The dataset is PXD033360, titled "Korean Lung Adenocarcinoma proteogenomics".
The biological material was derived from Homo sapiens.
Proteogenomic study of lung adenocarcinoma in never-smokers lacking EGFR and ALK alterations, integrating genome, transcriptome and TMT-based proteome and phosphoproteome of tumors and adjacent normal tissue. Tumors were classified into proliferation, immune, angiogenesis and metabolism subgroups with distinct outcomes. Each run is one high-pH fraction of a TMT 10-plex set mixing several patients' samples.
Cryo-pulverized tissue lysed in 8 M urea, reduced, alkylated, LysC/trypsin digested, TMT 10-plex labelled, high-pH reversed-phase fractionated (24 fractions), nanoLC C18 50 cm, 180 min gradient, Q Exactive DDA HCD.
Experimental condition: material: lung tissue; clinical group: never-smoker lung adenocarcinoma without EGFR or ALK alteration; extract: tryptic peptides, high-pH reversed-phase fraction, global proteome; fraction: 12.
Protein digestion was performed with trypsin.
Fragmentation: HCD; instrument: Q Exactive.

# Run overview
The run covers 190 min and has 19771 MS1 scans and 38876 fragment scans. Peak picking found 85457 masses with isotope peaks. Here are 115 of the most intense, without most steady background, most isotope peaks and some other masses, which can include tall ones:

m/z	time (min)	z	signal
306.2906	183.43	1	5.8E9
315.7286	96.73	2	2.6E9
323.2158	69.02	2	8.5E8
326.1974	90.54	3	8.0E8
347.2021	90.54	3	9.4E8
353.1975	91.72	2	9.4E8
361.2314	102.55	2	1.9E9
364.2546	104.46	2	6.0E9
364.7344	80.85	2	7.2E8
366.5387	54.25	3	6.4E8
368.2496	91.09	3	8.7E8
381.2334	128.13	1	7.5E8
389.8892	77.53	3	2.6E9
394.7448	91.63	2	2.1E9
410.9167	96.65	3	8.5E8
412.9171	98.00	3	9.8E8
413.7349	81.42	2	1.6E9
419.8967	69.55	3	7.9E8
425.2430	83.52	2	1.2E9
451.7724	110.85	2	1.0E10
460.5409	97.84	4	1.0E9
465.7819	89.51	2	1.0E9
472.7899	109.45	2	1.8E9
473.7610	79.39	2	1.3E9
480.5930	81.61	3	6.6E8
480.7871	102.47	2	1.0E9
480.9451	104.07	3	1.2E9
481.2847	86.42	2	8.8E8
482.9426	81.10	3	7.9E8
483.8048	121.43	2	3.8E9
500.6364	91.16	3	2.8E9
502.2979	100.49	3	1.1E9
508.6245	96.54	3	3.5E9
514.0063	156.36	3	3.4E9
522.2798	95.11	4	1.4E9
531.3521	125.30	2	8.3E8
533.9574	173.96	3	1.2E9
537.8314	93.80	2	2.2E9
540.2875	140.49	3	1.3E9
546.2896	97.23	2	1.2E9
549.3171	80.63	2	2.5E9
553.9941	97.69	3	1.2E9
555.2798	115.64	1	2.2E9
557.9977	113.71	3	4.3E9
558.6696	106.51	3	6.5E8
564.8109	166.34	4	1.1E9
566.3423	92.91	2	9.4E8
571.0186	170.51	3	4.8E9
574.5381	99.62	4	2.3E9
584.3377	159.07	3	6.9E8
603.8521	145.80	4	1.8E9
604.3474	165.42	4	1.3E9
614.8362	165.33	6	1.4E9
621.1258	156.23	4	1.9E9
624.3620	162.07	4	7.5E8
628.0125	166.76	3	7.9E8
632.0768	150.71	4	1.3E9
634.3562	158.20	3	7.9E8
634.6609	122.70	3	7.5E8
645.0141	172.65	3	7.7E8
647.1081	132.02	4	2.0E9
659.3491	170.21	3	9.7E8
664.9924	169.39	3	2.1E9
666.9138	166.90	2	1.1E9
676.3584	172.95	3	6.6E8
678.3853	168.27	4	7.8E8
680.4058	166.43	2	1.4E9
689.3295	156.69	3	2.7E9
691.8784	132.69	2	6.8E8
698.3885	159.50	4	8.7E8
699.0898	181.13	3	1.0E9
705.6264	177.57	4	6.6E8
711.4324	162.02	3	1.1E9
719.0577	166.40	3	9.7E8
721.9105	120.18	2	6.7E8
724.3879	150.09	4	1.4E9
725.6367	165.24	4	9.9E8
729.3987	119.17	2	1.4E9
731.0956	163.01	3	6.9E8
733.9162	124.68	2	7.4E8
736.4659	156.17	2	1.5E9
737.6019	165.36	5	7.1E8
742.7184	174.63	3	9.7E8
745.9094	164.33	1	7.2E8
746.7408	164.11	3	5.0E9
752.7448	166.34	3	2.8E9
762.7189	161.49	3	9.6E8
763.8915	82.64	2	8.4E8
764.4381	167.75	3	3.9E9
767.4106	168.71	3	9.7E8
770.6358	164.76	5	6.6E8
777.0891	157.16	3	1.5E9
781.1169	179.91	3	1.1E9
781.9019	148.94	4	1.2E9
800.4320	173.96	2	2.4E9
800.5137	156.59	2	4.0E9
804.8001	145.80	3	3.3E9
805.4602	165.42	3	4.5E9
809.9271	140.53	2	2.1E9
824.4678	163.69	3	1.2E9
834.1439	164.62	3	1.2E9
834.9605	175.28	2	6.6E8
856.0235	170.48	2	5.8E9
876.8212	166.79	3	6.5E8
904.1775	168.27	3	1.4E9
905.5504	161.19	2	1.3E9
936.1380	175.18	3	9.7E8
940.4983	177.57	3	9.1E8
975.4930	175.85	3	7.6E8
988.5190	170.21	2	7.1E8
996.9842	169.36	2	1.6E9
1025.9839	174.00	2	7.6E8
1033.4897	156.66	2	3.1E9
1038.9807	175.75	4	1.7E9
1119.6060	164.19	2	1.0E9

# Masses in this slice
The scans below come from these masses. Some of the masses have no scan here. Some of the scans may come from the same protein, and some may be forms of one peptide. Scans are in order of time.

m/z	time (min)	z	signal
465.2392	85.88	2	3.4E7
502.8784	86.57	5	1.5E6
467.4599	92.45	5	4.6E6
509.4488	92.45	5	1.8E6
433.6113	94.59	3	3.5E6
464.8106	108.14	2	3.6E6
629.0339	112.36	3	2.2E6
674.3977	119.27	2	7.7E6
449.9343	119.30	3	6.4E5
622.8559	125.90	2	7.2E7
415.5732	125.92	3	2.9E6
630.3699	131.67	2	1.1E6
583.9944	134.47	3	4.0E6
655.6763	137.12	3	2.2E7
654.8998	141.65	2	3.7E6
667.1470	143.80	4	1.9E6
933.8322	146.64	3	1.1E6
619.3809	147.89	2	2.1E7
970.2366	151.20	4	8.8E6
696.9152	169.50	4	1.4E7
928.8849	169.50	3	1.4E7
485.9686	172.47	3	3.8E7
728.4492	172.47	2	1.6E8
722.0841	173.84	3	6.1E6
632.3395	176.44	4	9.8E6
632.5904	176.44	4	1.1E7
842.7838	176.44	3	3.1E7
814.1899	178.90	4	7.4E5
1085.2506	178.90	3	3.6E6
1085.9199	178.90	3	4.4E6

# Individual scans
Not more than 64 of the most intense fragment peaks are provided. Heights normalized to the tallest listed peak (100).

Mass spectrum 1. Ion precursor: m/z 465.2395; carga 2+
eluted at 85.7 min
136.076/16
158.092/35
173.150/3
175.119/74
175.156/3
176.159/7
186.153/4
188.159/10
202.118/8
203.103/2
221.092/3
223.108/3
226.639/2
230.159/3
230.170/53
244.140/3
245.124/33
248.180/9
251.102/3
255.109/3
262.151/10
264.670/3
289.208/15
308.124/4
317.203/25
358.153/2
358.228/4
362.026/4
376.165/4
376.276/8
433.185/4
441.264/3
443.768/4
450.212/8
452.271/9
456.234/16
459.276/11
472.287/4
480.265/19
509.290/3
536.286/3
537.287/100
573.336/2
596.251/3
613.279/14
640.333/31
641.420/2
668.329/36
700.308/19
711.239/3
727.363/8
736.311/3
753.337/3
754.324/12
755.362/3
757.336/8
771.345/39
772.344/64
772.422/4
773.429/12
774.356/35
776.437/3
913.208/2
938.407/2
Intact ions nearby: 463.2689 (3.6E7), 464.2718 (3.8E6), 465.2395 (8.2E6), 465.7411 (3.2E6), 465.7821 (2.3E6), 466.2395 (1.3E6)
Peak identities: no assignments
Sequence: no reliable match

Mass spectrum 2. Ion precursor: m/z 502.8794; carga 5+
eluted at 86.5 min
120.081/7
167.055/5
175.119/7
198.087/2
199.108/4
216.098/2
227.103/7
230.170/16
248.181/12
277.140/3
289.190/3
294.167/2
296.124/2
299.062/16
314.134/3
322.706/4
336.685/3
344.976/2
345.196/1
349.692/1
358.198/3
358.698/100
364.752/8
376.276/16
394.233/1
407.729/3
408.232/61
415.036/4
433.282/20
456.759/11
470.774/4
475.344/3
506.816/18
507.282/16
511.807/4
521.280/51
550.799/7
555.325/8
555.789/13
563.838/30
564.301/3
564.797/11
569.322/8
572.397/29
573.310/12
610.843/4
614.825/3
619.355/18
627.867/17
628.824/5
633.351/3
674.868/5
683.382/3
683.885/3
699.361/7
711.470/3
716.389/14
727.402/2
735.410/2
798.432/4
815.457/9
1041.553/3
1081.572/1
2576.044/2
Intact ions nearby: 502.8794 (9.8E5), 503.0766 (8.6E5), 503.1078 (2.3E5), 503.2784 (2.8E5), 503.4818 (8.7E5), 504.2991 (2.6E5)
Peak identities: [(376.28, "y1"), (475.34, "y2"), (572.40, "y3"), (364.75, "y4²⁺"), (433.28, "y5²⁺"), (289.19, "y5³⁺"), (506.82, "y6²⁺"), (563.84, "y7²⁺"), (627.87, "y8²⁺"), (735.41, "y10²⁺"), (716.39, "b4"), (358.70, "b4²⁺"), (815.46, "b5"), (408.23, "b5²⁺"), (456.76, "b6²⁺"), (1041.55, "b7"), (521.28, "b7²⁺"), (564.80, "b8²⁺"), (628.82, "b9²⁺"), (711.47, "y4-NH3"), (555.33, "y7-NH3²⁺"), (619.36, "y8-NH3²⁺"), (683.38, "y9-NH3²⁺"), (699.36, "b4-NH3"), (349.69, "b4-H2O²⁺"), (798.43, "b5-NH3"), (555.79, "b8-H2O²⁺"), (198.09, "int(NT-H2O)"), (199.11, "int(PE-CO)"), (216.10, "int(NT)"), (227.10, "int(PE)"), (294.17, "int(HR)"), (296.12, "int(PES-H2O)"), (314.13, "int(PES)"), (120.08, "immonium F"), (230.17, "cleaved tag"), (683.89, "y9-NH3²⁺ iso1")]
Sequence: (tmt)-RNTDVPESQQNFHRPVK(tmt)
Match probability: 0.99
Competing matches: none
From: PHD finger protein 3 (PHF3, Q92576)

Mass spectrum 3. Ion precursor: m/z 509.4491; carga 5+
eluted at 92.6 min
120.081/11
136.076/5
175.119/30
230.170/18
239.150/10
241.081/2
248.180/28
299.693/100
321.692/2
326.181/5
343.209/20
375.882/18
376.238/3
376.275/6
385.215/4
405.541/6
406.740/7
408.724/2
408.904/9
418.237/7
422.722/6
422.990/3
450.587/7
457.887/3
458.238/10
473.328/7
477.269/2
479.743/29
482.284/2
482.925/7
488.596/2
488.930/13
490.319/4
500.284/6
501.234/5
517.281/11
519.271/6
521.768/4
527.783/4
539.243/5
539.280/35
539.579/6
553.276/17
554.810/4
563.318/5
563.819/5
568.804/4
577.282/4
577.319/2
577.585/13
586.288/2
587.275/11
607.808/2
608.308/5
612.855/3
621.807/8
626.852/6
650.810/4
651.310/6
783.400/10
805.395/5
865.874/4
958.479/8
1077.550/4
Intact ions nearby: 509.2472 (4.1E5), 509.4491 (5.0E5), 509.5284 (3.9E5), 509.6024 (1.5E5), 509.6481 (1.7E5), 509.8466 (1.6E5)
Peak identities: [(175.12, "y1"), (343.21, "y3"), (299.69, "y5²⁺"), (406.74, "y7²⁺"), (521.77, "y9²⁺"), (586.29, "y10²⁺"), (650.81, "y11²⁺"), (422.72, "b5²⁺"), (958.48, "b6"), (479.74, "b6²⁺"), (553.28, "b7²⁺"), (621.81, "b8²⁺"), (457.89, "b9³⁺"), (539.24, "b11³⁺"), (865.87, "b12²⁺"), (577.59, "b12³⁺"), (326.18, "y3-NH3"), (482.28, "y4-NH3"), (577.28, "y10-H2O²⁺"), (120.08, "immonium F"), (230.17, "cleaved tag"), (539.58, "b11³⁺ iso1"), (651.31, "y11²⁺ iso1")]
Sequence: (tmt)-EREAENFHEEDDVDVRPAR selected as M+1
Match probability: 0.99
Competing matches: none
From: Nexilin (NEXN, Q0ZGT2)

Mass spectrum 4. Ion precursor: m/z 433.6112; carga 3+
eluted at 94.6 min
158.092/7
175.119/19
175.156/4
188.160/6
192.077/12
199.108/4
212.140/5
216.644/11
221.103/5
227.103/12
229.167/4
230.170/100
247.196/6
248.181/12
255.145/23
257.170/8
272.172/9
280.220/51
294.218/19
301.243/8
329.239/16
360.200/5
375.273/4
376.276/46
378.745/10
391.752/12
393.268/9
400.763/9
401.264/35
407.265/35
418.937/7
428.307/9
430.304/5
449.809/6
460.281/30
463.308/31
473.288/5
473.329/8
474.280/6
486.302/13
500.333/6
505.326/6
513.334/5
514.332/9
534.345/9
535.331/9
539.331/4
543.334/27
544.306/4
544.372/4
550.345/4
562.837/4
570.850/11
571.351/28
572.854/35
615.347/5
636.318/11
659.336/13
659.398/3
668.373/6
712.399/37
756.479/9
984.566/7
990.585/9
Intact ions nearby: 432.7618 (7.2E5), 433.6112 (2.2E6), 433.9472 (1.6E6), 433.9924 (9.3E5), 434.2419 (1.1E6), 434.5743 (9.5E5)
Peak identities: [(175.12, "y1"), (272.17, "y2"), (486.30, "y4"), (615.35, "y5"), (712.40, "y6"), (294.22, "b1²⁺"), (407.27, "b3²⁺"), (514.33, "b5²⁺"), (158.09, "y1-NH3"), (255.15, "y2-NH3"), (505.33, "b5-H2O²⁺"), (230.17, "cleaved tag")]
Sequence: (tmt)-K(tmt)PEITPR
Match probability: 0.98
Competing matches: none
From: SH3 domain-containing protein 19 (SH3D19, Q5HYK7)

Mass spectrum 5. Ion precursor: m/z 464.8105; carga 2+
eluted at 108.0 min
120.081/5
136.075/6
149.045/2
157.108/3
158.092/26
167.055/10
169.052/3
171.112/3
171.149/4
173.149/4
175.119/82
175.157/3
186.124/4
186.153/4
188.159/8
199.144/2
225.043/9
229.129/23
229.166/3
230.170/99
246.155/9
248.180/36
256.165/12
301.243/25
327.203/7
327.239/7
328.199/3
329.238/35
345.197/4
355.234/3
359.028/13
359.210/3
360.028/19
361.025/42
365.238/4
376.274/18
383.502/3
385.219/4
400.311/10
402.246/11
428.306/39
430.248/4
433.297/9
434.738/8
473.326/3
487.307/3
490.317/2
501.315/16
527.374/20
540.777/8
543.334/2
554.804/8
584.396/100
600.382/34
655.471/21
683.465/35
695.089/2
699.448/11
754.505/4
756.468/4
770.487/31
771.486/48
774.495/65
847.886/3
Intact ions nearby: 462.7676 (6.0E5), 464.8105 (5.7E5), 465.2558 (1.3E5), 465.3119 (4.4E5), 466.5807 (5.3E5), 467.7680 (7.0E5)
Peak identities: [(175.12, "y1"), (246.16, "y2"), (402.25, "y4"), (501.32, "y5"), (600.38, "y6"), (329.24, "b1"), (428.31, "b2"), (527.37, "b3"), (584.40, "b4"), (683.47, "b5"), (754.51, "b6"), (157.11, "y1-H2O"), (158.09, "y1-NH3"), (229.13, "y2-NH3"), (328.20, "y3-NH3"), (385.22, "y4-NH3"), (301.24, "a1"), (400.31, "a2"), (655.47, "a5"), (171.11, "int(VA)"), (171.15, "int(VV-CO)"), (199.14, "int(VV)"), (256.17, "int(VVG)"), (327.20, "int(VGVA)"), (355.23, "int(VVGV)"), (230.17, "cleaved tag")]
Sequence: (tmt)-VVVGVAR
Match probability: 0.99
Competing matches: none
From: PHD finger protein 3 (PHF3, Q92576)

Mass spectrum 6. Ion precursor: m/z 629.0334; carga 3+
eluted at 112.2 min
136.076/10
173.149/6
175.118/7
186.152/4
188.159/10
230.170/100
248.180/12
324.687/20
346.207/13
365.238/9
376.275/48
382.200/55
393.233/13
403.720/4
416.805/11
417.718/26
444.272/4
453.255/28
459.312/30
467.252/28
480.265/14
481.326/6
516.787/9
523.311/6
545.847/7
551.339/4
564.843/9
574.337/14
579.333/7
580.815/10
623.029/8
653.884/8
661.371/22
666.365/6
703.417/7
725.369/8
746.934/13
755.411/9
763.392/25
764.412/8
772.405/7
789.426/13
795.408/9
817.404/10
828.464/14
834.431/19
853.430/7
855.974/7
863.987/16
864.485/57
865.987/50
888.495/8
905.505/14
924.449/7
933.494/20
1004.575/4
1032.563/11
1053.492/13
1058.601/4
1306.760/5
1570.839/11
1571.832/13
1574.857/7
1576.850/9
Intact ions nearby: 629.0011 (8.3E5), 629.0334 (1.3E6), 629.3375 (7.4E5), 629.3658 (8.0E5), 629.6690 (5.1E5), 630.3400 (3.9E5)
Peak identities: [(376.28, "y1"), (416.81, "y3²⁺"), (481.33, "y4²⁺"), (545.85, "y5²⁺"), (1306.76, "y7"), (653.88, "y7²⁺"), (703.42, "y8²⁺"), (746.93, "y9²⁺"), (393.23, "b1"), (480.27, "b2"), (579.33, "b3"), (666.37, "b4"), (795.41, "b5"), (924.45, "b6"), (1053.49, "b7"), (755.41, "b9²⁺"), (365.24, "a1"), (551.34, "a3"), (623.03, "p-H2O³⁺"), (136.08, "immonium Y"), (230.17, "cleaved tag")]
Sequence: (tmt)-YSVSEEEVK(tmt)K(tmt)
Match probability: 0.99
Competing matches: none
From: Uveal autoantigen with coiled-coil domains and ankyrin repeats (UACA, Q9BZF9)
Likely interfering peptide: (tmt)-RFDDAVVQSDM(ox)K(tmt)/3 at m/z 629.00, with y2 523.31, y4 725.37, b4 763.39, b5 834.43, y5 853.43, b6 933.49, b7 1032.56

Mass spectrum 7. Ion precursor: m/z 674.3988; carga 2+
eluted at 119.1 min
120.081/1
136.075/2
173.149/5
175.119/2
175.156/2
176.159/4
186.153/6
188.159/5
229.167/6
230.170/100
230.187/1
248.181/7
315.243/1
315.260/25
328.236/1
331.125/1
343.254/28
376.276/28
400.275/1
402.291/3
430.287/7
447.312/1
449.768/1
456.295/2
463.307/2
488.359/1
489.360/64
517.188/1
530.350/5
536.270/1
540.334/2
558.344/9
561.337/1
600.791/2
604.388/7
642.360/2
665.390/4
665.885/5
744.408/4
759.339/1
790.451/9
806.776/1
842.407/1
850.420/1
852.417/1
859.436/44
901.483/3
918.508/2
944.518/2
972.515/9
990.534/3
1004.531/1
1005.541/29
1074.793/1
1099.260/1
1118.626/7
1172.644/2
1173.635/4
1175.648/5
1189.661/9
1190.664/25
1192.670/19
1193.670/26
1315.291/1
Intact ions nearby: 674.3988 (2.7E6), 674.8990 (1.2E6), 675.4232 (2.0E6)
Peak identities: [(376.28, "y1"), (489.36, "y2"), (604.39, "y3"), (790.45, "y5"), (918.51, "y6"), (1005.54, "y7"), (343.25, "b1"), (430.29, "b2"), (558.34, "b3"), (744.41, "b5"), (859.44, "b6"), (972.52, "b7"), (901.48, "y6-NH3"), (540.33, "b3-H2O"), (842.41, "b6-NH3"), (315.26, "a1"), (402.29, "a2"), (530.35, "a3"), (944.52, "a7"), (665.39, "p-H2O²⁺"), (665.89, "p-NH3²⁺"), (331.13, "int(SQD)"), (230.17, "cleaved tag")]
Sequence: (tmt)-ISQDADLK(tmt)
Match probability: 0.99
Competing matches: none
From: Ankycorbin (RAI14, Q9P0K7)

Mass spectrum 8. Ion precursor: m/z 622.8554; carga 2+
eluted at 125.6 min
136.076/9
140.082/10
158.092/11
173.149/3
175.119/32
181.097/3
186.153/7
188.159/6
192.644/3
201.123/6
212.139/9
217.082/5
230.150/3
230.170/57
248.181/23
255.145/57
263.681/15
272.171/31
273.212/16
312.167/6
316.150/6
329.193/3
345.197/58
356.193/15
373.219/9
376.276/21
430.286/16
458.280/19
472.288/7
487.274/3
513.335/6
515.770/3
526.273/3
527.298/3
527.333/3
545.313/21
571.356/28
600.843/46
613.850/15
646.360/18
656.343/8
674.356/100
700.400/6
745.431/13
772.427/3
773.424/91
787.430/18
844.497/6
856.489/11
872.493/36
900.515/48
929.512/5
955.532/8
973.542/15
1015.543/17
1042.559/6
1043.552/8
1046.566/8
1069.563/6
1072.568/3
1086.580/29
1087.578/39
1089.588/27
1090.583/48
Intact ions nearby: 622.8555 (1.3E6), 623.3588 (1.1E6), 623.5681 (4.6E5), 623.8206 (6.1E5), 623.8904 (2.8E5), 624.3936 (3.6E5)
Peak identities: [(175.12, "y1"), (272.17, "y2"), (373.22, "y3"), (472.29, "y4"), (571.36, "y5"), (700.40, "y6"), (787.43, "y7"), (900.52, "y8"), (345.20, "b1"), (458.28, "b2"), (545.31, "b3"), (674.36, "b4"), (773.42, "b5"), (872.49, "b6"), (973.54, "b7"), (158.09, "y1-NH3"), (255.15, "y2-NH3"), (356.19, "y3-NH3"), (527.30, "b3-H2O"), (656.34, "b4-H2O"), (955.53, "b7-H2O"), (430.29, "a2"), (646.36, "a4"), (745.43, "a5"), (844.50, "a6"), (613.85, "p-H2O²⁺"), (201.12, "int(IS)"), (217.08, "int(SE)"), (316.15, "int(SEV)"), (230.17, "cleaved tag")]
Sequence: (tmt)-DISEVVTPR
Match probability: 0.99
Competing matches: none
From: Complement factor B (CFB, P00751)

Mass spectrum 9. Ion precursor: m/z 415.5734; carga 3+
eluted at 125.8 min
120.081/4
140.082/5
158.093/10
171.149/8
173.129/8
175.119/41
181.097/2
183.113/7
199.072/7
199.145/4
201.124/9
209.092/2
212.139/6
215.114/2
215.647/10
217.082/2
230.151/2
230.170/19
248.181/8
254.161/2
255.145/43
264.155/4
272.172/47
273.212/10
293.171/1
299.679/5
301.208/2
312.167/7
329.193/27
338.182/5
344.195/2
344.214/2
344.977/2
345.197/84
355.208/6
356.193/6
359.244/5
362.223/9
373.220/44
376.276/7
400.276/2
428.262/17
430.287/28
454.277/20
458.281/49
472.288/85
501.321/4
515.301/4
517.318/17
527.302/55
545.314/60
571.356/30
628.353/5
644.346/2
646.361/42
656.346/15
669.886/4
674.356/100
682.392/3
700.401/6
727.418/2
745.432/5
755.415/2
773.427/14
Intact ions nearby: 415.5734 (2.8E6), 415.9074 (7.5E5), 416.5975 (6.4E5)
The same neutral mass as scan 8, at another charge and at about the same time. The peaks in common include scan 8's b4, b5, y1, y2, y3, y4, y5 and y6.
Peak identities: [(175.12, "y1"), (272.17, "y2"), (373.22, "y3"), (472.29, "y4"), (571.36, "y5"), (700.40, "y6"), (345.20, "b1"), (458.28, "b2"), (545.31, "b3"), (674.36, "b4"), (773.43, "b5"), (158.09, "y1-NH3"), (254.16, "y2-H2O"), (255.15, "y2-NH3"), (355.21, "y3-H2O"), (356.19, "y3-NH3"), (454.28, "y4-H2O"), (682.39, "y6-H2O"), (527.30, "b3-H2O"), (656.35, "b4-H2O"), (755.42, "b5-H2O"), (430.29, "a2"), (517.32, "a3"), (646.36, "a4"), (745.43, "a5"), (171.15, "int(VV-CO)"), (173.13, "int(IS-CO)"), (183.11, "int(IS-H2O)"), (199.07, "int(SE-H2O)"), (199.15, "int(VV)"), (201.12, "int(IS)"), (217.08, "int(SE)"), (230.17, "cleaved tag")]
Sequence: (tmt)-DISEVVTPR
Match probability: 0.99
Competing matches: none
From: Complement factor B (CFB, P00751)

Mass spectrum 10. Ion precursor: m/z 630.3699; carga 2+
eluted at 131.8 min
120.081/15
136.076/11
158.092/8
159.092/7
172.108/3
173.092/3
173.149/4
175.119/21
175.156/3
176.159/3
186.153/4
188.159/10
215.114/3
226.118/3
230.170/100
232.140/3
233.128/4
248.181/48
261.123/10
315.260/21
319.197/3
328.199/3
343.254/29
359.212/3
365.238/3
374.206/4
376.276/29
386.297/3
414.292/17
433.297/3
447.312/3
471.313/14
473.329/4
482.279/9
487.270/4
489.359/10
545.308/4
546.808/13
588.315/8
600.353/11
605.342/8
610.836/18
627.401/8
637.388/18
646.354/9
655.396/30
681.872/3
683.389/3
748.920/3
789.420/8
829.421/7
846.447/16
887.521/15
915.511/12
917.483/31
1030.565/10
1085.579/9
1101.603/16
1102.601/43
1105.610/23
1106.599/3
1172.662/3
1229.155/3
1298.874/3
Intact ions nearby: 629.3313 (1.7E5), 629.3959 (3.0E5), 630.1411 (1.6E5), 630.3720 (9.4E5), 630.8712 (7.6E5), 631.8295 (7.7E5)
Peak identities: [(175.12, "y1"), (232.14, "y2"), (605.34, "y5"), (789.42, "y7"), (846.45, "y8"), (917.48, "y9"), (343.25, "b1"), (414.29, "b2"), (471.31, "b3"), (655.40, "b5"), (915.51, "b7"), (158.09, "y1-NH3"), (215.11, "y2-NH3"), (328.20, "y3-NH3"), (588.32, "y5-NH3"), (829.42, "y8-NH3"), (637.39, "b5-H2O"), (315.26, "a1"), (386.30, "a2"), (627.40, "a5"), (887.52, "a7"), (226.12, "int(AGP)"), (374.21, "int(PYL)"), (136.08, "immonium Y"), (230.17, "cleaved tag")]
Sequence: (tmt)-LAGPSPYLGR
Match probability: 0.99
Competing matches: none
From: Endonuclease/exonuclease/phosphatase family domain-containing protein 1 (EEPD1, Q7L9B9)

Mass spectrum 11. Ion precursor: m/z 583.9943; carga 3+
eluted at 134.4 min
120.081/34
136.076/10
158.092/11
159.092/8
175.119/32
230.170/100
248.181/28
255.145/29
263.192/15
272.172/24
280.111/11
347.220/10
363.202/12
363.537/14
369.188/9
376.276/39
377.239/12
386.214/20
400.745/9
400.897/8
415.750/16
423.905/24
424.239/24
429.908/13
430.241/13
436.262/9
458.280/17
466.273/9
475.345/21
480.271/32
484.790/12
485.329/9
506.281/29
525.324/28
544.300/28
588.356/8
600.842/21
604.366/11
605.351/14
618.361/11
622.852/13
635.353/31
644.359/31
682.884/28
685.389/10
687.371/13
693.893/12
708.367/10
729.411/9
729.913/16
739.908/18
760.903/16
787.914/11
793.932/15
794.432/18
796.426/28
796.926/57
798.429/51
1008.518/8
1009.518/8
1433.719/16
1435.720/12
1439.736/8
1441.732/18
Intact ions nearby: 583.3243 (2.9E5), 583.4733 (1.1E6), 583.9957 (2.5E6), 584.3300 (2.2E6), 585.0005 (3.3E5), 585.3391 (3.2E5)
Peak identities: [(175.12, "y1"), (272.17, "y2"), (386.21, "y3"), (622.85, "y8²⁺"), (687.37, "y9²⁺"), (377.24, "b1"), (506.28, "b2"), (605.35, "b3"), (525.32, "b5²⁺"), (618.36, "b6²⁺"), (682.88, "b7²⁺"), (739.91, "b8²⁺"), (158.09, "y1-NH3"), (255.15, "y2-NH3"), (369.19, "y3-NH3"), (120.08, "immonium F"), (159.09, "immonium W"), (230.17, "cleaved tag")]
Sequence: (tmt)-FEVSK(tmt)WENPR
Match probability: 0.99
Competing matches: none
From: 2'-5'-oligoadenylate synthase 3 (OAS3, Q9Y6K5)

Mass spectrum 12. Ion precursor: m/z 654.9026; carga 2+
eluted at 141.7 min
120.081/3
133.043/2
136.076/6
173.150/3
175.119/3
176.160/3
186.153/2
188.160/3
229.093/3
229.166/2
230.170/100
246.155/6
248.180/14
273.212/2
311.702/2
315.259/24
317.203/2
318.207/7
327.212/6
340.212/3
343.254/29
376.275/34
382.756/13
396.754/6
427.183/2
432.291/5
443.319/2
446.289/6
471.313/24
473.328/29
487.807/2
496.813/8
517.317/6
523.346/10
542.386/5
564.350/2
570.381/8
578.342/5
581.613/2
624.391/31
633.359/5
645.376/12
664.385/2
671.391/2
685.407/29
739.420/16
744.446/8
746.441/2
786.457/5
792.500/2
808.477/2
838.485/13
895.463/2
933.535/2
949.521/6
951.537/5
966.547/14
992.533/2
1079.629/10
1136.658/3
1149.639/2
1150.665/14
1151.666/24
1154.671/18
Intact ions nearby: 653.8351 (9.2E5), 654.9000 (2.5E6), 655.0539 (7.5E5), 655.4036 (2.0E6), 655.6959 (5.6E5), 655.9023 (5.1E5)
Peak identities: [(376.28, "y1"), (523.35, "y2"), (624.39, "y3"), (739.42, "y4"), (838.49, "y5"), (966.55, "y6"), (343.25, "b1"), (471.31, "b2"), (570.38, "b3"), (685.41, "b4"), (786.46, "b5"), (949.52, "y6-NH3"), (315.26, "a1"), (443.32, "a2"), (542.39, "a3"), (120.08, "immonium F"), (230.17, "cleaved tag")]
Sequence: (tmt)-IQVDTFK(tmt)
Match probability: 0.99
Competing matches: none
From: Upstream-binding protein 1 (UBP1, Q9NZI7)

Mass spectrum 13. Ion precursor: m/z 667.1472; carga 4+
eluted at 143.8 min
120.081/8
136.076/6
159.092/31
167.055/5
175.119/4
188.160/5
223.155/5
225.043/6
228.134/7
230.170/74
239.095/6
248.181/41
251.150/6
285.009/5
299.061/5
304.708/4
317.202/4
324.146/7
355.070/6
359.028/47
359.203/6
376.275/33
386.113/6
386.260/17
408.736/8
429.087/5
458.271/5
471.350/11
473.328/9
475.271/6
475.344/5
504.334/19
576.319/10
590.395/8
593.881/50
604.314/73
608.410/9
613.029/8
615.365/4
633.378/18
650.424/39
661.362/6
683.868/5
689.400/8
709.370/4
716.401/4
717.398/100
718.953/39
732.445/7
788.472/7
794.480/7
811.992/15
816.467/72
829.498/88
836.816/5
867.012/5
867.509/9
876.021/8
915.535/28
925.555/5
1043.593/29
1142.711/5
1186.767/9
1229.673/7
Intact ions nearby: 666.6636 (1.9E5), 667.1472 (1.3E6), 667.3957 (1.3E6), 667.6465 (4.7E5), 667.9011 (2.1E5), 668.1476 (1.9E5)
Peak identities: [(376.28, "y1"), (504.33, "y2"), (633.38, "y3"), (732.45, "y4"), (829.50, "y5"), (593.88, "y6²⁺"), (650.42, "y7²⁺"), (718.95, "y8²⁺"), (811.99, "y9²⁺"), (876.02, "y10²⁺"), (925.56, "y11²⁺"), (317.20, "b1"), (475.27, "b3"), (604.31, "b4"), (717.40, "b5"), (816.47, "b6"), (915.54, "b7"), (1043.59, "b8"), (1229.67, "b9"), (683.87, "b10²⁺"), (613.03, "b12³⁺"), (615.37, "y3-H2O"), (867.01, "y10-H2O²⁺"), (867.51, "y10-NH3²⁺"), (576.32, "a4"), (689.40, "a5"), (788.47, "a6"), (223.16, "int(HL-CO)"), (228.13, "int(VQ)"), (251.15, "int(HL)"), (324.15, "int(WH)"), (471.35, "int(LK(tmt))"), (608.41, "int(HLK(tmt))"), (159.09, "immonium W"), (230.17, "cleaved tag")]
Sequence: (tmt)-STGELVVQWHLK(tmt)PVEQK(tmt)
Match probability: 0.99
Competing matches: none
From: Large ribosomal subunit protein uL30m (MRPL30, Q8TCC3)

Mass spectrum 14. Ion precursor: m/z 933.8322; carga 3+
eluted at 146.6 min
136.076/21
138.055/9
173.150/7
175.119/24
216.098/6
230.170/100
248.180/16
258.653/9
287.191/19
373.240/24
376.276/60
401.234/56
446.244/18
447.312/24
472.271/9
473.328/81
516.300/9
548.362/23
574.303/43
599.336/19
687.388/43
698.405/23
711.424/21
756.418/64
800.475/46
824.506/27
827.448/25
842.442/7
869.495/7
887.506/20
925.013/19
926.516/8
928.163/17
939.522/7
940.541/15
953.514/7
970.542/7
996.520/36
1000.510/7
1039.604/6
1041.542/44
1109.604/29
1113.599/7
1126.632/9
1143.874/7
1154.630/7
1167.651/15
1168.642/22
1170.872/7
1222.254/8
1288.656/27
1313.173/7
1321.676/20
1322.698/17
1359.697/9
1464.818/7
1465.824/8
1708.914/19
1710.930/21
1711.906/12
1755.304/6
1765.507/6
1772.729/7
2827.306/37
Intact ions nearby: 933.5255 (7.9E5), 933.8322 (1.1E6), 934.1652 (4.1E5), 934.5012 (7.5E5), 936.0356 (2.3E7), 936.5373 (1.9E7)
Peak identities: [(175.12, "y1"), (516.30, "y4"), (258.65, "y4²⁺"), (1126.63, "y10"), (756.42, "y14²⁺"), (842.44, "y16²⁺"), (1000.51, "y19²⁺"), (1113.60, "y21²⁺"), (446.24, "b2"), (574.30, "b3"), (687.39, "b4"), (800.48, "b5"), (887.51, "b6"), (1288.66, "b10"), (1359.70, "b11"), (996.52, "y9-NH3"), (1109.60, "y10-NH3"), (869.50, "b6-H2O"), (970.54, "b7-H2O"), (928.16, "p-NH3³⁺"), (230.17, "cleaved tag")]
Sequence: (tmt)-SEQLLSTQGDASQVIGPLTEGQRR
Match probability: 0.90
Competing matches: none
From: Conserved oligomeric Golgi complex subunit 5 (COG5, Q9UP83)
Likely interfering peptide: (tmt)-GNPTVEVDLYTAK(tmt)/2 at m/z 933.03, with y1 376.28, b2 401.23, y2 447.31, y3 548.36, b4 599.34, b5 698.41, y4 711.42, y5 824.51, b6 827.45, b7 926.52, b8 1041.54, b9 1154.63, y8 1167.65, y11 1464.82

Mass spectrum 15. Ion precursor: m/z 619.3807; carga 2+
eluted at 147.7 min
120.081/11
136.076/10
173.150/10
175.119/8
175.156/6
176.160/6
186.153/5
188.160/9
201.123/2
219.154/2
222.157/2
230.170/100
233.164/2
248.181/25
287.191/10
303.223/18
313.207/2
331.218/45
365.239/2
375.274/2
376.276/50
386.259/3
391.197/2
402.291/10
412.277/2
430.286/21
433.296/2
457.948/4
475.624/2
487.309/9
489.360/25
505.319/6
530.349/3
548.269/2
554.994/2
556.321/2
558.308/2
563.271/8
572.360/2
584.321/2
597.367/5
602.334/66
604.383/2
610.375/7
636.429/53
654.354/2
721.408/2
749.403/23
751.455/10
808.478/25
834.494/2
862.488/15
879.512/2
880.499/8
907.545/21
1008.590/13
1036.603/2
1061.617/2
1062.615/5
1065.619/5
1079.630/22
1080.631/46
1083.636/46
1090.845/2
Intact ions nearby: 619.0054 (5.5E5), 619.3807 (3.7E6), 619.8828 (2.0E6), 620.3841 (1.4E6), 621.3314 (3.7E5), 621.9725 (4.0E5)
Peak identities: [(376.28, "y1"), (489.36, "y2"), (636.43, "y3"), (751.46, "y4"), (808.48, "y5"), (907.55, "y6"), (331.22, "b1"), (430.29, "b2"), (487.31, "b3"), (602.33, "b4"), (749.40, "b5"), (862.49, "b6"), (412.28, "b2-H2O"), (584.32, "b4-H2O"), (303.22, "a1"), (402.29, "a2"), (721.41, "a5"), (834.49, "a6"), (610.38, "p-H2O²⁺"), (120.08, "immonium F"), (230.17, "cleaved tag")]
Sequence: (tmt)-TVGDFLK(tmt)
Match probability: 0.99
Competing matches: none
From: 2'-5'-oligoadenylate synthase 3 (OAS3, Q9Y6K5)

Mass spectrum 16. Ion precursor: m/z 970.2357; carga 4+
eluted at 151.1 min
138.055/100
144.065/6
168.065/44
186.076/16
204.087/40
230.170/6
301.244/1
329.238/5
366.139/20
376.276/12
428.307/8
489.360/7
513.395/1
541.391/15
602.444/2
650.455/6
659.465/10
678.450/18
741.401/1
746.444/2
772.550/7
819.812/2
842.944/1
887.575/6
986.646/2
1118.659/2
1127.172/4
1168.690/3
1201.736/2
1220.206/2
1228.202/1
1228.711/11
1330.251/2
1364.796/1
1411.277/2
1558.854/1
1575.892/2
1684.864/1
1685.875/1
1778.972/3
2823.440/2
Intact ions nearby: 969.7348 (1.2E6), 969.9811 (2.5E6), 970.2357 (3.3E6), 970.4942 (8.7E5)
Peak identities: [(376.28, "y1"), (489.36, "y2"), (602.44, "y3"), (659.47, "y4"), (772.55, "y5"), (887.58, "y6"), (986.65, "y7"), (1201.74, "y9"), (1364.80, "y10"), (1575.89, "y12"), (329.24, "b1"), (428.31, "b2"), (541.39, "b3"), (678.45, "b4"), (741.40, "b11²⁺"), (1558.85, "y12-NH3"), (301.24, "a1"), (513.40, "a3"), (650.46, "a4"), (138.06, "ox HexNAc fragment"), (144.07, "ox HexNAc fragment"), (168.07, "ox HexNAc-2H2O"), (186.08, "ox HexNAc-H2O"), (204.09, "ox HexNAc"), (366.14, "ox HexHexNAc"), (1127.17, "Y0²⁺"), (1228.71, "Y1²⁺"), (1330.25, "Y2²⁺"), (1411.28, "Y3²⁺"), (230.17, "cleaved tag")]
Sequence: (tmt)-VVLHPN(HexNAc4Hex5)YSQVDIGLIK(tmt) selected as M+2
Match probability: 0.90
Competing matches: none
From: Haptoglobin (HP, P00738)

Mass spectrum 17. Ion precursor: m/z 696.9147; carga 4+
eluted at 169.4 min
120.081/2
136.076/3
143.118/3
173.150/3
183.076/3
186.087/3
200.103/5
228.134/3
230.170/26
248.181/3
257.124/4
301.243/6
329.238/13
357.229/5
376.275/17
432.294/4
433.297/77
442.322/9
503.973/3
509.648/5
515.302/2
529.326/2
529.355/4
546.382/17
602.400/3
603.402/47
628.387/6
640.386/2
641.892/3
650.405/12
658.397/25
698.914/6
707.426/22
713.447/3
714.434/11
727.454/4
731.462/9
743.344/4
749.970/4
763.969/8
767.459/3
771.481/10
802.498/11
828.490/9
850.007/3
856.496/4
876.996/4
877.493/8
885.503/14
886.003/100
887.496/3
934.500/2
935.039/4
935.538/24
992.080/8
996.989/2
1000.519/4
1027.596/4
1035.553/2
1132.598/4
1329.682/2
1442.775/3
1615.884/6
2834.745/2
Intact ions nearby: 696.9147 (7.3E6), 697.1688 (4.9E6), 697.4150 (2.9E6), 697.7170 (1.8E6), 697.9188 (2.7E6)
Peak identities: [(376.28, "y1"), (433.30, "y2"), (546.38, "y3"), (603.40, "y4"), (731.46, "y5"), (802.50, "y6"), (329.24, "b1"), (442.32, "b2"), (529.36, "b3"), (658.40, "b4"), (771.48, "b5"), (650.41, "b8²⁺"), (707.43, "b9²⁺"), (763.97, "b10²⁺"), (828.49, "b11²⁺"), (886.00, "b12²⁺"), (935.54, "b13²⁺"), (992.08, "b14²⁺"), (1027.60, "b15²⁺"), (714.43, "y5-NH3"), (640.39, "b4-H2O"), (641.89, "b8-NH3²⁺"), (698.91, "b9-NH3²⁺"), (877.00, "b12-H2O²⁺"), (877.49, "b12-NH3²⁺"), (301.24, "a1"), (186.09, "int(QG)"), (200.10, "int(AQ)"), (228.13, "int(LN)"), (257.12, "int(AQG)"), (529.33, "int(NGK(tmt))"), (230.17, "cleaved tag")]
Sequence: (tmt)-VISELNGK(tmt)NIEDVIAQGIGK(tmt)
Match probability: 0.99
Competing matches: none
From: Large ribosomal subunit protein P2 (RPLP2, P05387)

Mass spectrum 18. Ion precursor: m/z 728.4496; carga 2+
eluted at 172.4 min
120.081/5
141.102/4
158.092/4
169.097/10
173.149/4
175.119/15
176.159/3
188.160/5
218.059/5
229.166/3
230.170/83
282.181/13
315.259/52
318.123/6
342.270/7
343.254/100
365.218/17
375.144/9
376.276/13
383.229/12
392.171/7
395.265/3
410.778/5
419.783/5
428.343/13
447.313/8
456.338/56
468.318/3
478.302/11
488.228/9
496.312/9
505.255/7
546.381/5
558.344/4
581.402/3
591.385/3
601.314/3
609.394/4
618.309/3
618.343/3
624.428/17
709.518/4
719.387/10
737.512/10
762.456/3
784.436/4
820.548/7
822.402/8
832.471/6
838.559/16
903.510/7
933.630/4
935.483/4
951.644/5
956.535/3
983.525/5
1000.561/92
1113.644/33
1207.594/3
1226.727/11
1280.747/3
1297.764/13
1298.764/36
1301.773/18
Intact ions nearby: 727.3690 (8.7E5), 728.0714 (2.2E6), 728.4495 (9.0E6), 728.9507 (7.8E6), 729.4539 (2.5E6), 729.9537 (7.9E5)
Peak identities: [(175.12, "y1"), (392.17, "y3"), (505.26, "y4"), (618.34, "y5"), (719.39, "y6"), (832.47, "y7"), (903.51, "y8"), (1000.56, "y9"), (1113.64, "y10"), (343.25, "b1"), (456.34, "b2"), (624.43, "b4"), (737.51, "b5"), (838.56, "b6"), (951.64, "b7"), (158.09, "y1-NH3"), (318.12, "y2-NH3"), (375.14, "y3-NH3"), (488.23, "y4-NH3"), (601.31, "y5-NH3"), (983.53, "y9-NH3"), (820.55, "b6-H2O"), (933.63, "b7-H2O"), (315.26, "a1"), (428.34, "a2"), (709.52, "a5"), (141.10, "int(PA-CO)"), (169.10, "int(PA)"), (218.06, "int(GC(cam))"), (282.18, "int(LPA)"), (383.23, "int(PAIT)"), (395.27, "int(LPAI)"), (496.31, "int(PAITI)"), (609.39, "int(PAITIL)"), (230.17, "cleaved tag")]
Sequence: (tmt)-LLPAITILGC(cam)R
Match probability: 0.99
Competing matches: none
From: Mannose-1-phosphate guanylyltransferase regulatory subunit alpha (GMPPA, Q96IJ6)
Likely interfering peptide: (tmt)-LC(cam)DFGISGQLVDSIAK(tmt)/3 at m/z 727.74, with y1 376.28, y2 447.31, b3 618.31, y5 762.46, b5 822.40, b6 935.48, b9 1207.59

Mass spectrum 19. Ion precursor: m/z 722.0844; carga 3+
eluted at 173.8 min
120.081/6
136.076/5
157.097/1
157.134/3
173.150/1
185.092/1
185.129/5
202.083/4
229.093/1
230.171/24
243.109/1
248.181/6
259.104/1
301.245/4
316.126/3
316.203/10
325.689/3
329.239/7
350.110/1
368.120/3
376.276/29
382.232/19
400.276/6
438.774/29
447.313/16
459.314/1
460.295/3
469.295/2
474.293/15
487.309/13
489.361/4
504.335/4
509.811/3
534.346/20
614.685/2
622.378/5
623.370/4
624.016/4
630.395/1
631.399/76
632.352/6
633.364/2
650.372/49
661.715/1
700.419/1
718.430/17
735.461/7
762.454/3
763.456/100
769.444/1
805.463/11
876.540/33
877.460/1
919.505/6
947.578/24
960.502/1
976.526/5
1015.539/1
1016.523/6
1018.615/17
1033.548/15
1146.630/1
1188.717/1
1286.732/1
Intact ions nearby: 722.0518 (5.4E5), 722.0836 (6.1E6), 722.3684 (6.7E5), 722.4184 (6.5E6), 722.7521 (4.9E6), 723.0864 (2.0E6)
Peak identities: [(376.28, "y1"), (447.31, "y2"), (534.35, "y3"), (631.40, "y4"), (316.20, "y4²⁺"), (718.43, "y5"), (805.46, "y6"), (919.51, "y7"), (976.53, "y8"), (1033.55, "y9"), (1146.63, "y10"), (329.24, "b1"), (400.28, "b2"), (487.31, "b3"), (650.37, "b4"), (763.46, "b5"), (876.54, "b6"), (947.58, "b7"), (1018.62, "b8"), (1188.72, "b10"), (700.42, "y5-H2O"), (1015.54, "y9-H2O"), (1016.52, "y9-NH3"), (469.30, "b3-H2O"), (301.25, "a1"), (459.31, "a3"), (622.38, "a4"), (735.46, "a5"), (157.10, "int(SP-CO)"), (157.13, "int(LA-CO)"), (185.09, "int(SP)"), (185.13, "int(LA)"), (202.08, "int(NS)"), (229.09, "int(GGN)"), (259.10, "int(GNS)"), (316.13, "int(GGNS)"), (136.08, "immonium Y"), (230.17, "cleaved tag")]
Sequence: (tmt)-VASYLLAALGGNSSPSAK(tmt)
Match probability: 0.99
Competing matches: none
From: Large ribosomal subunit protein P2 (RPLP2, P05387)

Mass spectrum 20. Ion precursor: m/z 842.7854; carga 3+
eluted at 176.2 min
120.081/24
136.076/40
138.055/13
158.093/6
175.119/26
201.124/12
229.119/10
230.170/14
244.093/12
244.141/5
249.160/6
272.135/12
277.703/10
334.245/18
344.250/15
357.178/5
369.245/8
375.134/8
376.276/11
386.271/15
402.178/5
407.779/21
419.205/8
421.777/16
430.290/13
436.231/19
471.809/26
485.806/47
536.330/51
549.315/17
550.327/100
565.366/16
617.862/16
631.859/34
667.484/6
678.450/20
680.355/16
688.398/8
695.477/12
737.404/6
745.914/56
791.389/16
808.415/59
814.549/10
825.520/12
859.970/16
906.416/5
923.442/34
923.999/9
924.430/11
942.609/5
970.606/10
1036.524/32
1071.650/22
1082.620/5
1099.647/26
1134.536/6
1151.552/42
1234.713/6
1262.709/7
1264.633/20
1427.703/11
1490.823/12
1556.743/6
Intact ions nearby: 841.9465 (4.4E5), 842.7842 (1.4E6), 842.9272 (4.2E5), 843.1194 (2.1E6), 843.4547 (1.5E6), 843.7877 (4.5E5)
Peak identities: [(175.12, "y1"), (436.23, "y3"), (549.32, "y4"), (680.36, "y5"), (808.42, "y6"), (923.44, "y7"), (1036.52, "y8"), (1151.55, "y9"), (1264.63, "y10"), (1427.70, "y11"), (1556.74, "y12"), (386.27, "b1"), (695.48, "b4"), (421.78, "b5²⁺"), (970.61, "b6"), (485.81, "b6²⁺"), (1099.65, "b7"), (550.33, "b7²⁺"), (1262.71, "b8"), (631.86, "b8²⁺"), (688.40, "b9²⁺"), (1490.82, "b10"), (745.91, "b10²⁺"), (859.97, "b12²⁺"), (924.00, "b13²⁺"), (158.09, "y1-NH3"), (272.14, "y2-NH3"), (419.21, "y3-NH3"), (791.39, "y6-NH3"), (906.42, "y7-NH3"), (1134.54, "y9-NH3"), (565.37, "b3-NH3"), (678.45, "b4-NH3"), (825.52, "b5-NH3"), (1082.62, "b7-NH3"), (737.40, "b10-NH3²⁺"), (667.48, "a4"), (942.61, "a6"), (1071.65, "a7"), (1234.71, "a8"), (201.12, "int(LD-CO)"), (229.12, "int(LD)"), (244.09, "int(DQ)"), (357.18, "int(IDQ)"), (375.13, "int(DQM)"), (120.08, "immonium F"), (136.08, "immonium Y"), (230.17, "cleaved tag")]
Sequence: (tmt)-RPVLFQEYLDIDQMIFNR
Match probability: 0.99
Competing matches: none
From: Amine oxidase [copper-containing] 3 (AOC3, Q16853)

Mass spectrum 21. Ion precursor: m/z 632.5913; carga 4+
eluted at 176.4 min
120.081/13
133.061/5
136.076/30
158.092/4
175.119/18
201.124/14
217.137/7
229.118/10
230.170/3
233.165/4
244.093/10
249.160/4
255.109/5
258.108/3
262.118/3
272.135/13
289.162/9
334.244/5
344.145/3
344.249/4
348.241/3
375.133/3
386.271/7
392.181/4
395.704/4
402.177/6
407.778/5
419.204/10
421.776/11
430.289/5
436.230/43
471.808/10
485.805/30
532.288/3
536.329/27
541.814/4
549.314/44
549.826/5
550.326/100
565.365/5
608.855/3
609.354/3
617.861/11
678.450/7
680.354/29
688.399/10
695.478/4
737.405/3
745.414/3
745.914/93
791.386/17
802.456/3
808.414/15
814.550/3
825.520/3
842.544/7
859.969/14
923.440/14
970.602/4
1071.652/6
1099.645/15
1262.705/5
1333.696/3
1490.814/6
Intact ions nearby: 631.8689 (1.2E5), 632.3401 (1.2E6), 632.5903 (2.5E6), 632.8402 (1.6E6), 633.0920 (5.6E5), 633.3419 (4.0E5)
Peak identities: [(175.12, "y1"), (289.16, "y2"), (436.23, "y3"), (549.31, "y4"), (680.35, "y5"), (808.41, "y6"), (923.44, "y7"), (386.27, "b1"), (695.48, "b4"), (348.24, "b4²⁺"), (842.54, "b5"), (421.78, "b5²⁺"), (970.60, "b6"), (485.81, "b6²⁺"), (1099.65, "b7"), (550.33, "b7²⁺"), (1262.71, "b8"), (688.40, "b9²⁺"), (1490.81, "b10"), (745.91, "b10²⁺"), (802.46, "b11²⁺"), (859.97, "b12²⁺"), (158.09, "y1-NH3"), (272.14, "y2-NH3"), (419.20, "y3-NH3"), (532.29, "y4-NH3"), (791.39, "y6-NH3"), (565.37, "b3-NH3"), (678.45, "b4-NH3"), (825.52, "b5-NH3"), (541.81, "b7-NH3²⁺"), (737.41, "b10-NH3²⁺"), (814.55, "a5"), (1071.65, "a7"), (201.12, "int(LD-CO)"), (229.12, "int(LD)"), (244.09, "int(DQ)"), (258.11, "int(QE)"), (262.12, "int(FN)"), (344.15, "int(DID)"), (375.13, "int(DQM)"), (392.18, "int(YLD)"), (120.08, "immonium F"), (136.08, "immonium Y"), (230.17, "cleaved tag")]
Sequence: (tmt)-RPVLFQEYLDIDQMIFNR selected as M+1
Match probability: 0.99
Competing matches: none
From: Amine oxidase [copper-containing] 3 (AOC3, Q16853)

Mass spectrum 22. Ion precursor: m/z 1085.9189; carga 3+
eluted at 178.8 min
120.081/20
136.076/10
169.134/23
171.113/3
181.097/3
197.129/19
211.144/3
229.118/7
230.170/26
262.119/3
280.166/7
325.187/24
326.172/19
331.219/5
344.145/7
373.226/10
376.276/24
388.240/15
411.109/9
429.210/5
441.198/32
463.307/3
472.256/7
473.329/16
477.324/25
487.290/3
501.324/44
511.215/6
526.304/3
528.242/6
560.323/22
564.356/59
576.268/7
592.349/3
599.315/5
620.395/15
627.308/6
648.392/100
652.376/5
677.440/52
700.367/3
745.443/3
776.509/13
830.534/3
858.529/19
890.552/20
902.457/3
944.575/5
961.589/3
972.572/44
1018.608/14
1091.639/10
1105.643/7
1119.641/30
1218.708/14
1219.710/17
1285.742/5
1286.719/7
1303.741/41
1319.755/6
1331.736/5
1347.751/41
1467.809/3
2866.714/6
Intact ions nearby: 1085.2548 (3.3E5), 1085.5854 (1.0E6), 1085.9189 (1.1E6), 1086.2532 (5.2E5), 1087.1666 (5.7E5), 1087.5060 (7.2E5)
Peak identities: [(376.28, "y1"), (477.32, "y2"), (564.36, "y3"), (677.44, "y4"), (776.51, "y5"), (890.55, "y6"), (961.59, "y7"), (1018.61, "y8"), (1105.64, "y9"), (1303.74, "y11"), (652.38, "y11²⁺"), (331.22, "b1"), (388.24, "b2"), (501.32, "b3"), (648.39, "b4"), (745.44, "b5"), (858.53, "b6"), (972.57, "b7"), (1119.64, "b8"), (1218.71, "b9"), (1347.75, "b10"), (1285.74, "y11-H2O"), (1286.72, "y11-NH3"), (473.33, "a3"), (620.40, "a4"), (830.53, "a6"), (944.58, "a7"), (1091.64, "a8"), (1319.76, "a10"), (169.13, "int(PV-CO)"), (171.11, "int(GI)"), (197.13, "int(PV)"), (211.14, "int(PL)"), (229.12, "int(VE)"), (262.12, "int(NF)"), (325.19, "int(PLN)"), (326.17, "int(VEP)"), (344.15, "int(VED)"), (441.20, "int(PVED)"), (472.26, "int(FPLN)"), (528.24, "int(PTSGAN)"), (700.37, "int(PLNFVE)"), (120.08, "immonium F"), (136.08, "immonium Y"), (230.17, "cleaved tag"), (1219.71, "b9 iso1")]
Sequence: (tmt)-TGIFPLNFVEPVEDYPTSGANVLSTK(tmt) selected as M+2
Match probability: 0.99
Competing matches: none
From: SH3 domain-containing protein 19 (SH3D19, Q5HYK7)

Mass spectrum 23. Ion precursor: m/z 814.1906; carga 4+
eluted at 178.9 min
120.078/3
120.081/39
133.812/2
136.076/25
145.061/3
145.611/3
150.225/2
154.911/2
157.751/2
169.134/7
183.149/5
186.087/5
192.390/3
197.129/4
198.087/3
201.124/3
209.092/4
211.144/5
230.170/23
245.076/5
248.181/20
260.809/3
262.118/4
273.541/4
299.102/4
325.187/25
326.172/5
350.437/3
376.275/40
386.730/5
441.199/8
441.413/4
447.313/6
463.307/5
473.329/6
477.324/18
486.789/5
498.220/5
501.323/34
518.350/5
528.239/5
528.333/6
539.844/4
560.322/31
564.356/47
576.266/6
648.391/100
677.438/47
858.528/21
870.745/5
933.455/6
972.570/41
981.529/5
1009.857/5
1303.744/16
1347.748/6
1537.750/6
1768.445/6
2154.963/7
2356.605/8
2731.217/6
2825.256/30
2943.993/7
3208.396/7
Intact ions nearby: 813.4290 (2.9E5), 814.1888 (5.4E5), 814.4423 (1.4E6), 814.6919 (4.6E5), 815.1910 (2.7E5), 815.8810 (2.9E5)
Peak identities: [(376.28, "y1"), (477.32, "y2"), (564.36, "y3"), (677.44, "y4"), (1303.74, "y11"), (501.32, "b3"), (648.39, "b4"), (858.53, "b6"), (972.57, "b7"), (1347.75, "b10"), (473.33, "a3"), (145.06, "int(SG)"), (169.13, "int(PV-CO)"), (183.15, "int(PL-CO)"), (186.09, "int(AN)"), (197.13, "int(PV)"), (201.12, "int(LS)"), (211.14, "int(PL)"), (245.08, "int(ED)"), (262.12, "int(NF)"), (325.19, "int(PLN)"), (326.17, "int(VEP)"), (441.20, "int(PVED)"), (528.24, "int(PTSGAN)"), (120.08, "immonium F"), (136.08, "immonium Y"), (230.17, "cleaved tag")]
Sequence: (tmt)-TGIFPLNFVEPVEDYPTSGANVLSTK(tmt)
Match probability: 0.90
Competing matches: none
From: SH3 domain-containing protein 19 (SH3D19, Q5HYK7)

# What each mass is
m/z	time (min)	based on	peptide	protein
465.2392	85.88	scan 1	no label	-
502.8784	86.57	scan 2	(tmt)-RNTDVPESQQNFHRPVK(tmt)	PHF3
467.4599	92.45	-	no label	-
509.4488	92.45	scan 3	(tmt)-EREAENFHEEDDVDVRPAR selected as M+1	NEXN
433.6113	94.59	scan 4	(tmt)-K(tmt)PEITPR	SH3D19
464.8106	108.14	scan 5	(tmt)-VVVGVAR	PHF3
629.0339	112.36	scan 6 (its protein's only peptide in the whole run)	(tmt)-YSVSEEEVK(tmt)K(tmt)	UACA (rests on one peptide)
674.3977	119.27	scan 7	(tmt)-ISQDADLK(tmt)	RAI14
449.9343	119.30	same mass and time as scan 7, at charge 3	(tmt)-ISQDADLK(tmt)	RAI14
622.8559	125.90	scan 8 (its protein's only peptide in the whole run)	(tmt)-DISEVVTPR	CFB (rests on one peptide)
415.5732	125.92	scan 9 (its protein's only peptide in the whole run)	(tmt)-DISEVVTPR	CFB (rests on one peptide)
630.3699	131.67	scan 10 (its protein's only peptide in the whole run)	(tmt)-LAGPSPYLGR	EEPD1 (rests on one peptide)
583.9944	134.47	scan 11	(tmt)-FEVSK(tmt)WENPR	OAS3
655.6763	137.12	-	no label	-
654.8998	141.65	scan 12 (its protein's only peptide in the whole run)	(tmt)-IQVDTFK(tmt)	UBP1 (rests on one peptide)
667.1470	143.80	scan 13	(tmt)-STGELVVQWHLK(tmt)PVEQK(tmt)	MRPL30
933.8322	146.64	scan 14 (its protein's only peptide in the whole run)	(tmt)-SEQLLSTQGDASQVIGPLTEGQRR	COG5 (rests on one peptide)
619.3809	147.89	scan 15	(tmt)-TVGDFLK(tmt)	OAS3
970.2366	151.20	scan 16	(tmt)-VVLHPN(HexNAc4Hex5)YSQVDIGLIK(tmt) selected as M+2	HP
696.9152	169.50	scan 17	(tmt)-VISELNGK(tmt)NIEDVIAQGIGK(tmt)	RPLP2
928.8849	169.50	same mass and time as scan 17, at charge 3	(tmt)-VISELNGK(tmt)NIEDVIAQGIGK(tmt)	RPLP2
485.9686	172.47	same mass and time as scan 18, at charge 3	(tmt)-LLPAITILGC(cam)R	GMPPA
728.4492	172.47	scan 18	(tmt)-LLPAITILGC(cam)R	GMPPA
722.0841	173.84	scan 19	(tmt)-VASYLLAALGGNSSPSAK(tmt)	RPLP2
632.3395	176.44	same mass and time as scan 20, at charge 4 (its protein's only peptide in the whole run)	(tmt)-RPVLFQEYLDIDQMIFNR	AOC3 (rests on one peptide)
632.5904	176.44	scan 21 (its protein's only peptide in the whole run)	(tmt)-RPVLFQEYLDIDQMIFNR selected as M+1	AOC3 (rests on one peptide)
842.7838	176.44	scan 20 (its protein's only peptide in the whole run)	(tmt)-RPVLFQEYLDIDQMIFNR	AOC3 (rests on one peptide)
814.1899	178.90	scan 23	(tmt)-TGIFPLNFVEPVEDYPTSGANVLSTK(tmt)	SH3D19
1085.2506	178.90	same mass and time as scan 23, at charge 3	(tmt)-TGIFPLNFVEPVEDYPTSGANVLSTK(tmt)	SH3D19
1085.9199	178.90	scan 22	(tmt)-TGIFPLNFVEPVEDYPTSGANVLSTK(tmt) selected as M+2	SH3D19

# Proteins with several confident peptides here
- Scans 2 and 5: 2 peptides of PHD finger protein 3 (PHF3, Q92576). These scans cover residues 530-546 and 1139-1145 of its 2039 residues.
- Scans 4, 22 and 23: 2 peptides of SH3 domain-containing protein 19 (SH3D19, Q5HYK7). These scans cover residues 34-40 and 617-642 of its 790 residues.
- Scans 11 and 15: 2 peptides of 2'-5'-oligoadenylate synthase 3 (OAS3, Q9Y6K5). These scans cover residues 860-869 and 1022-1028 of its 1087 residues.
- Scans 17 and 19: 2 peptides of Large ribosomal subunit protein P2 (RPLP2, P05387). These scans cover residues 4-21 and 42-61 of its 115 residues.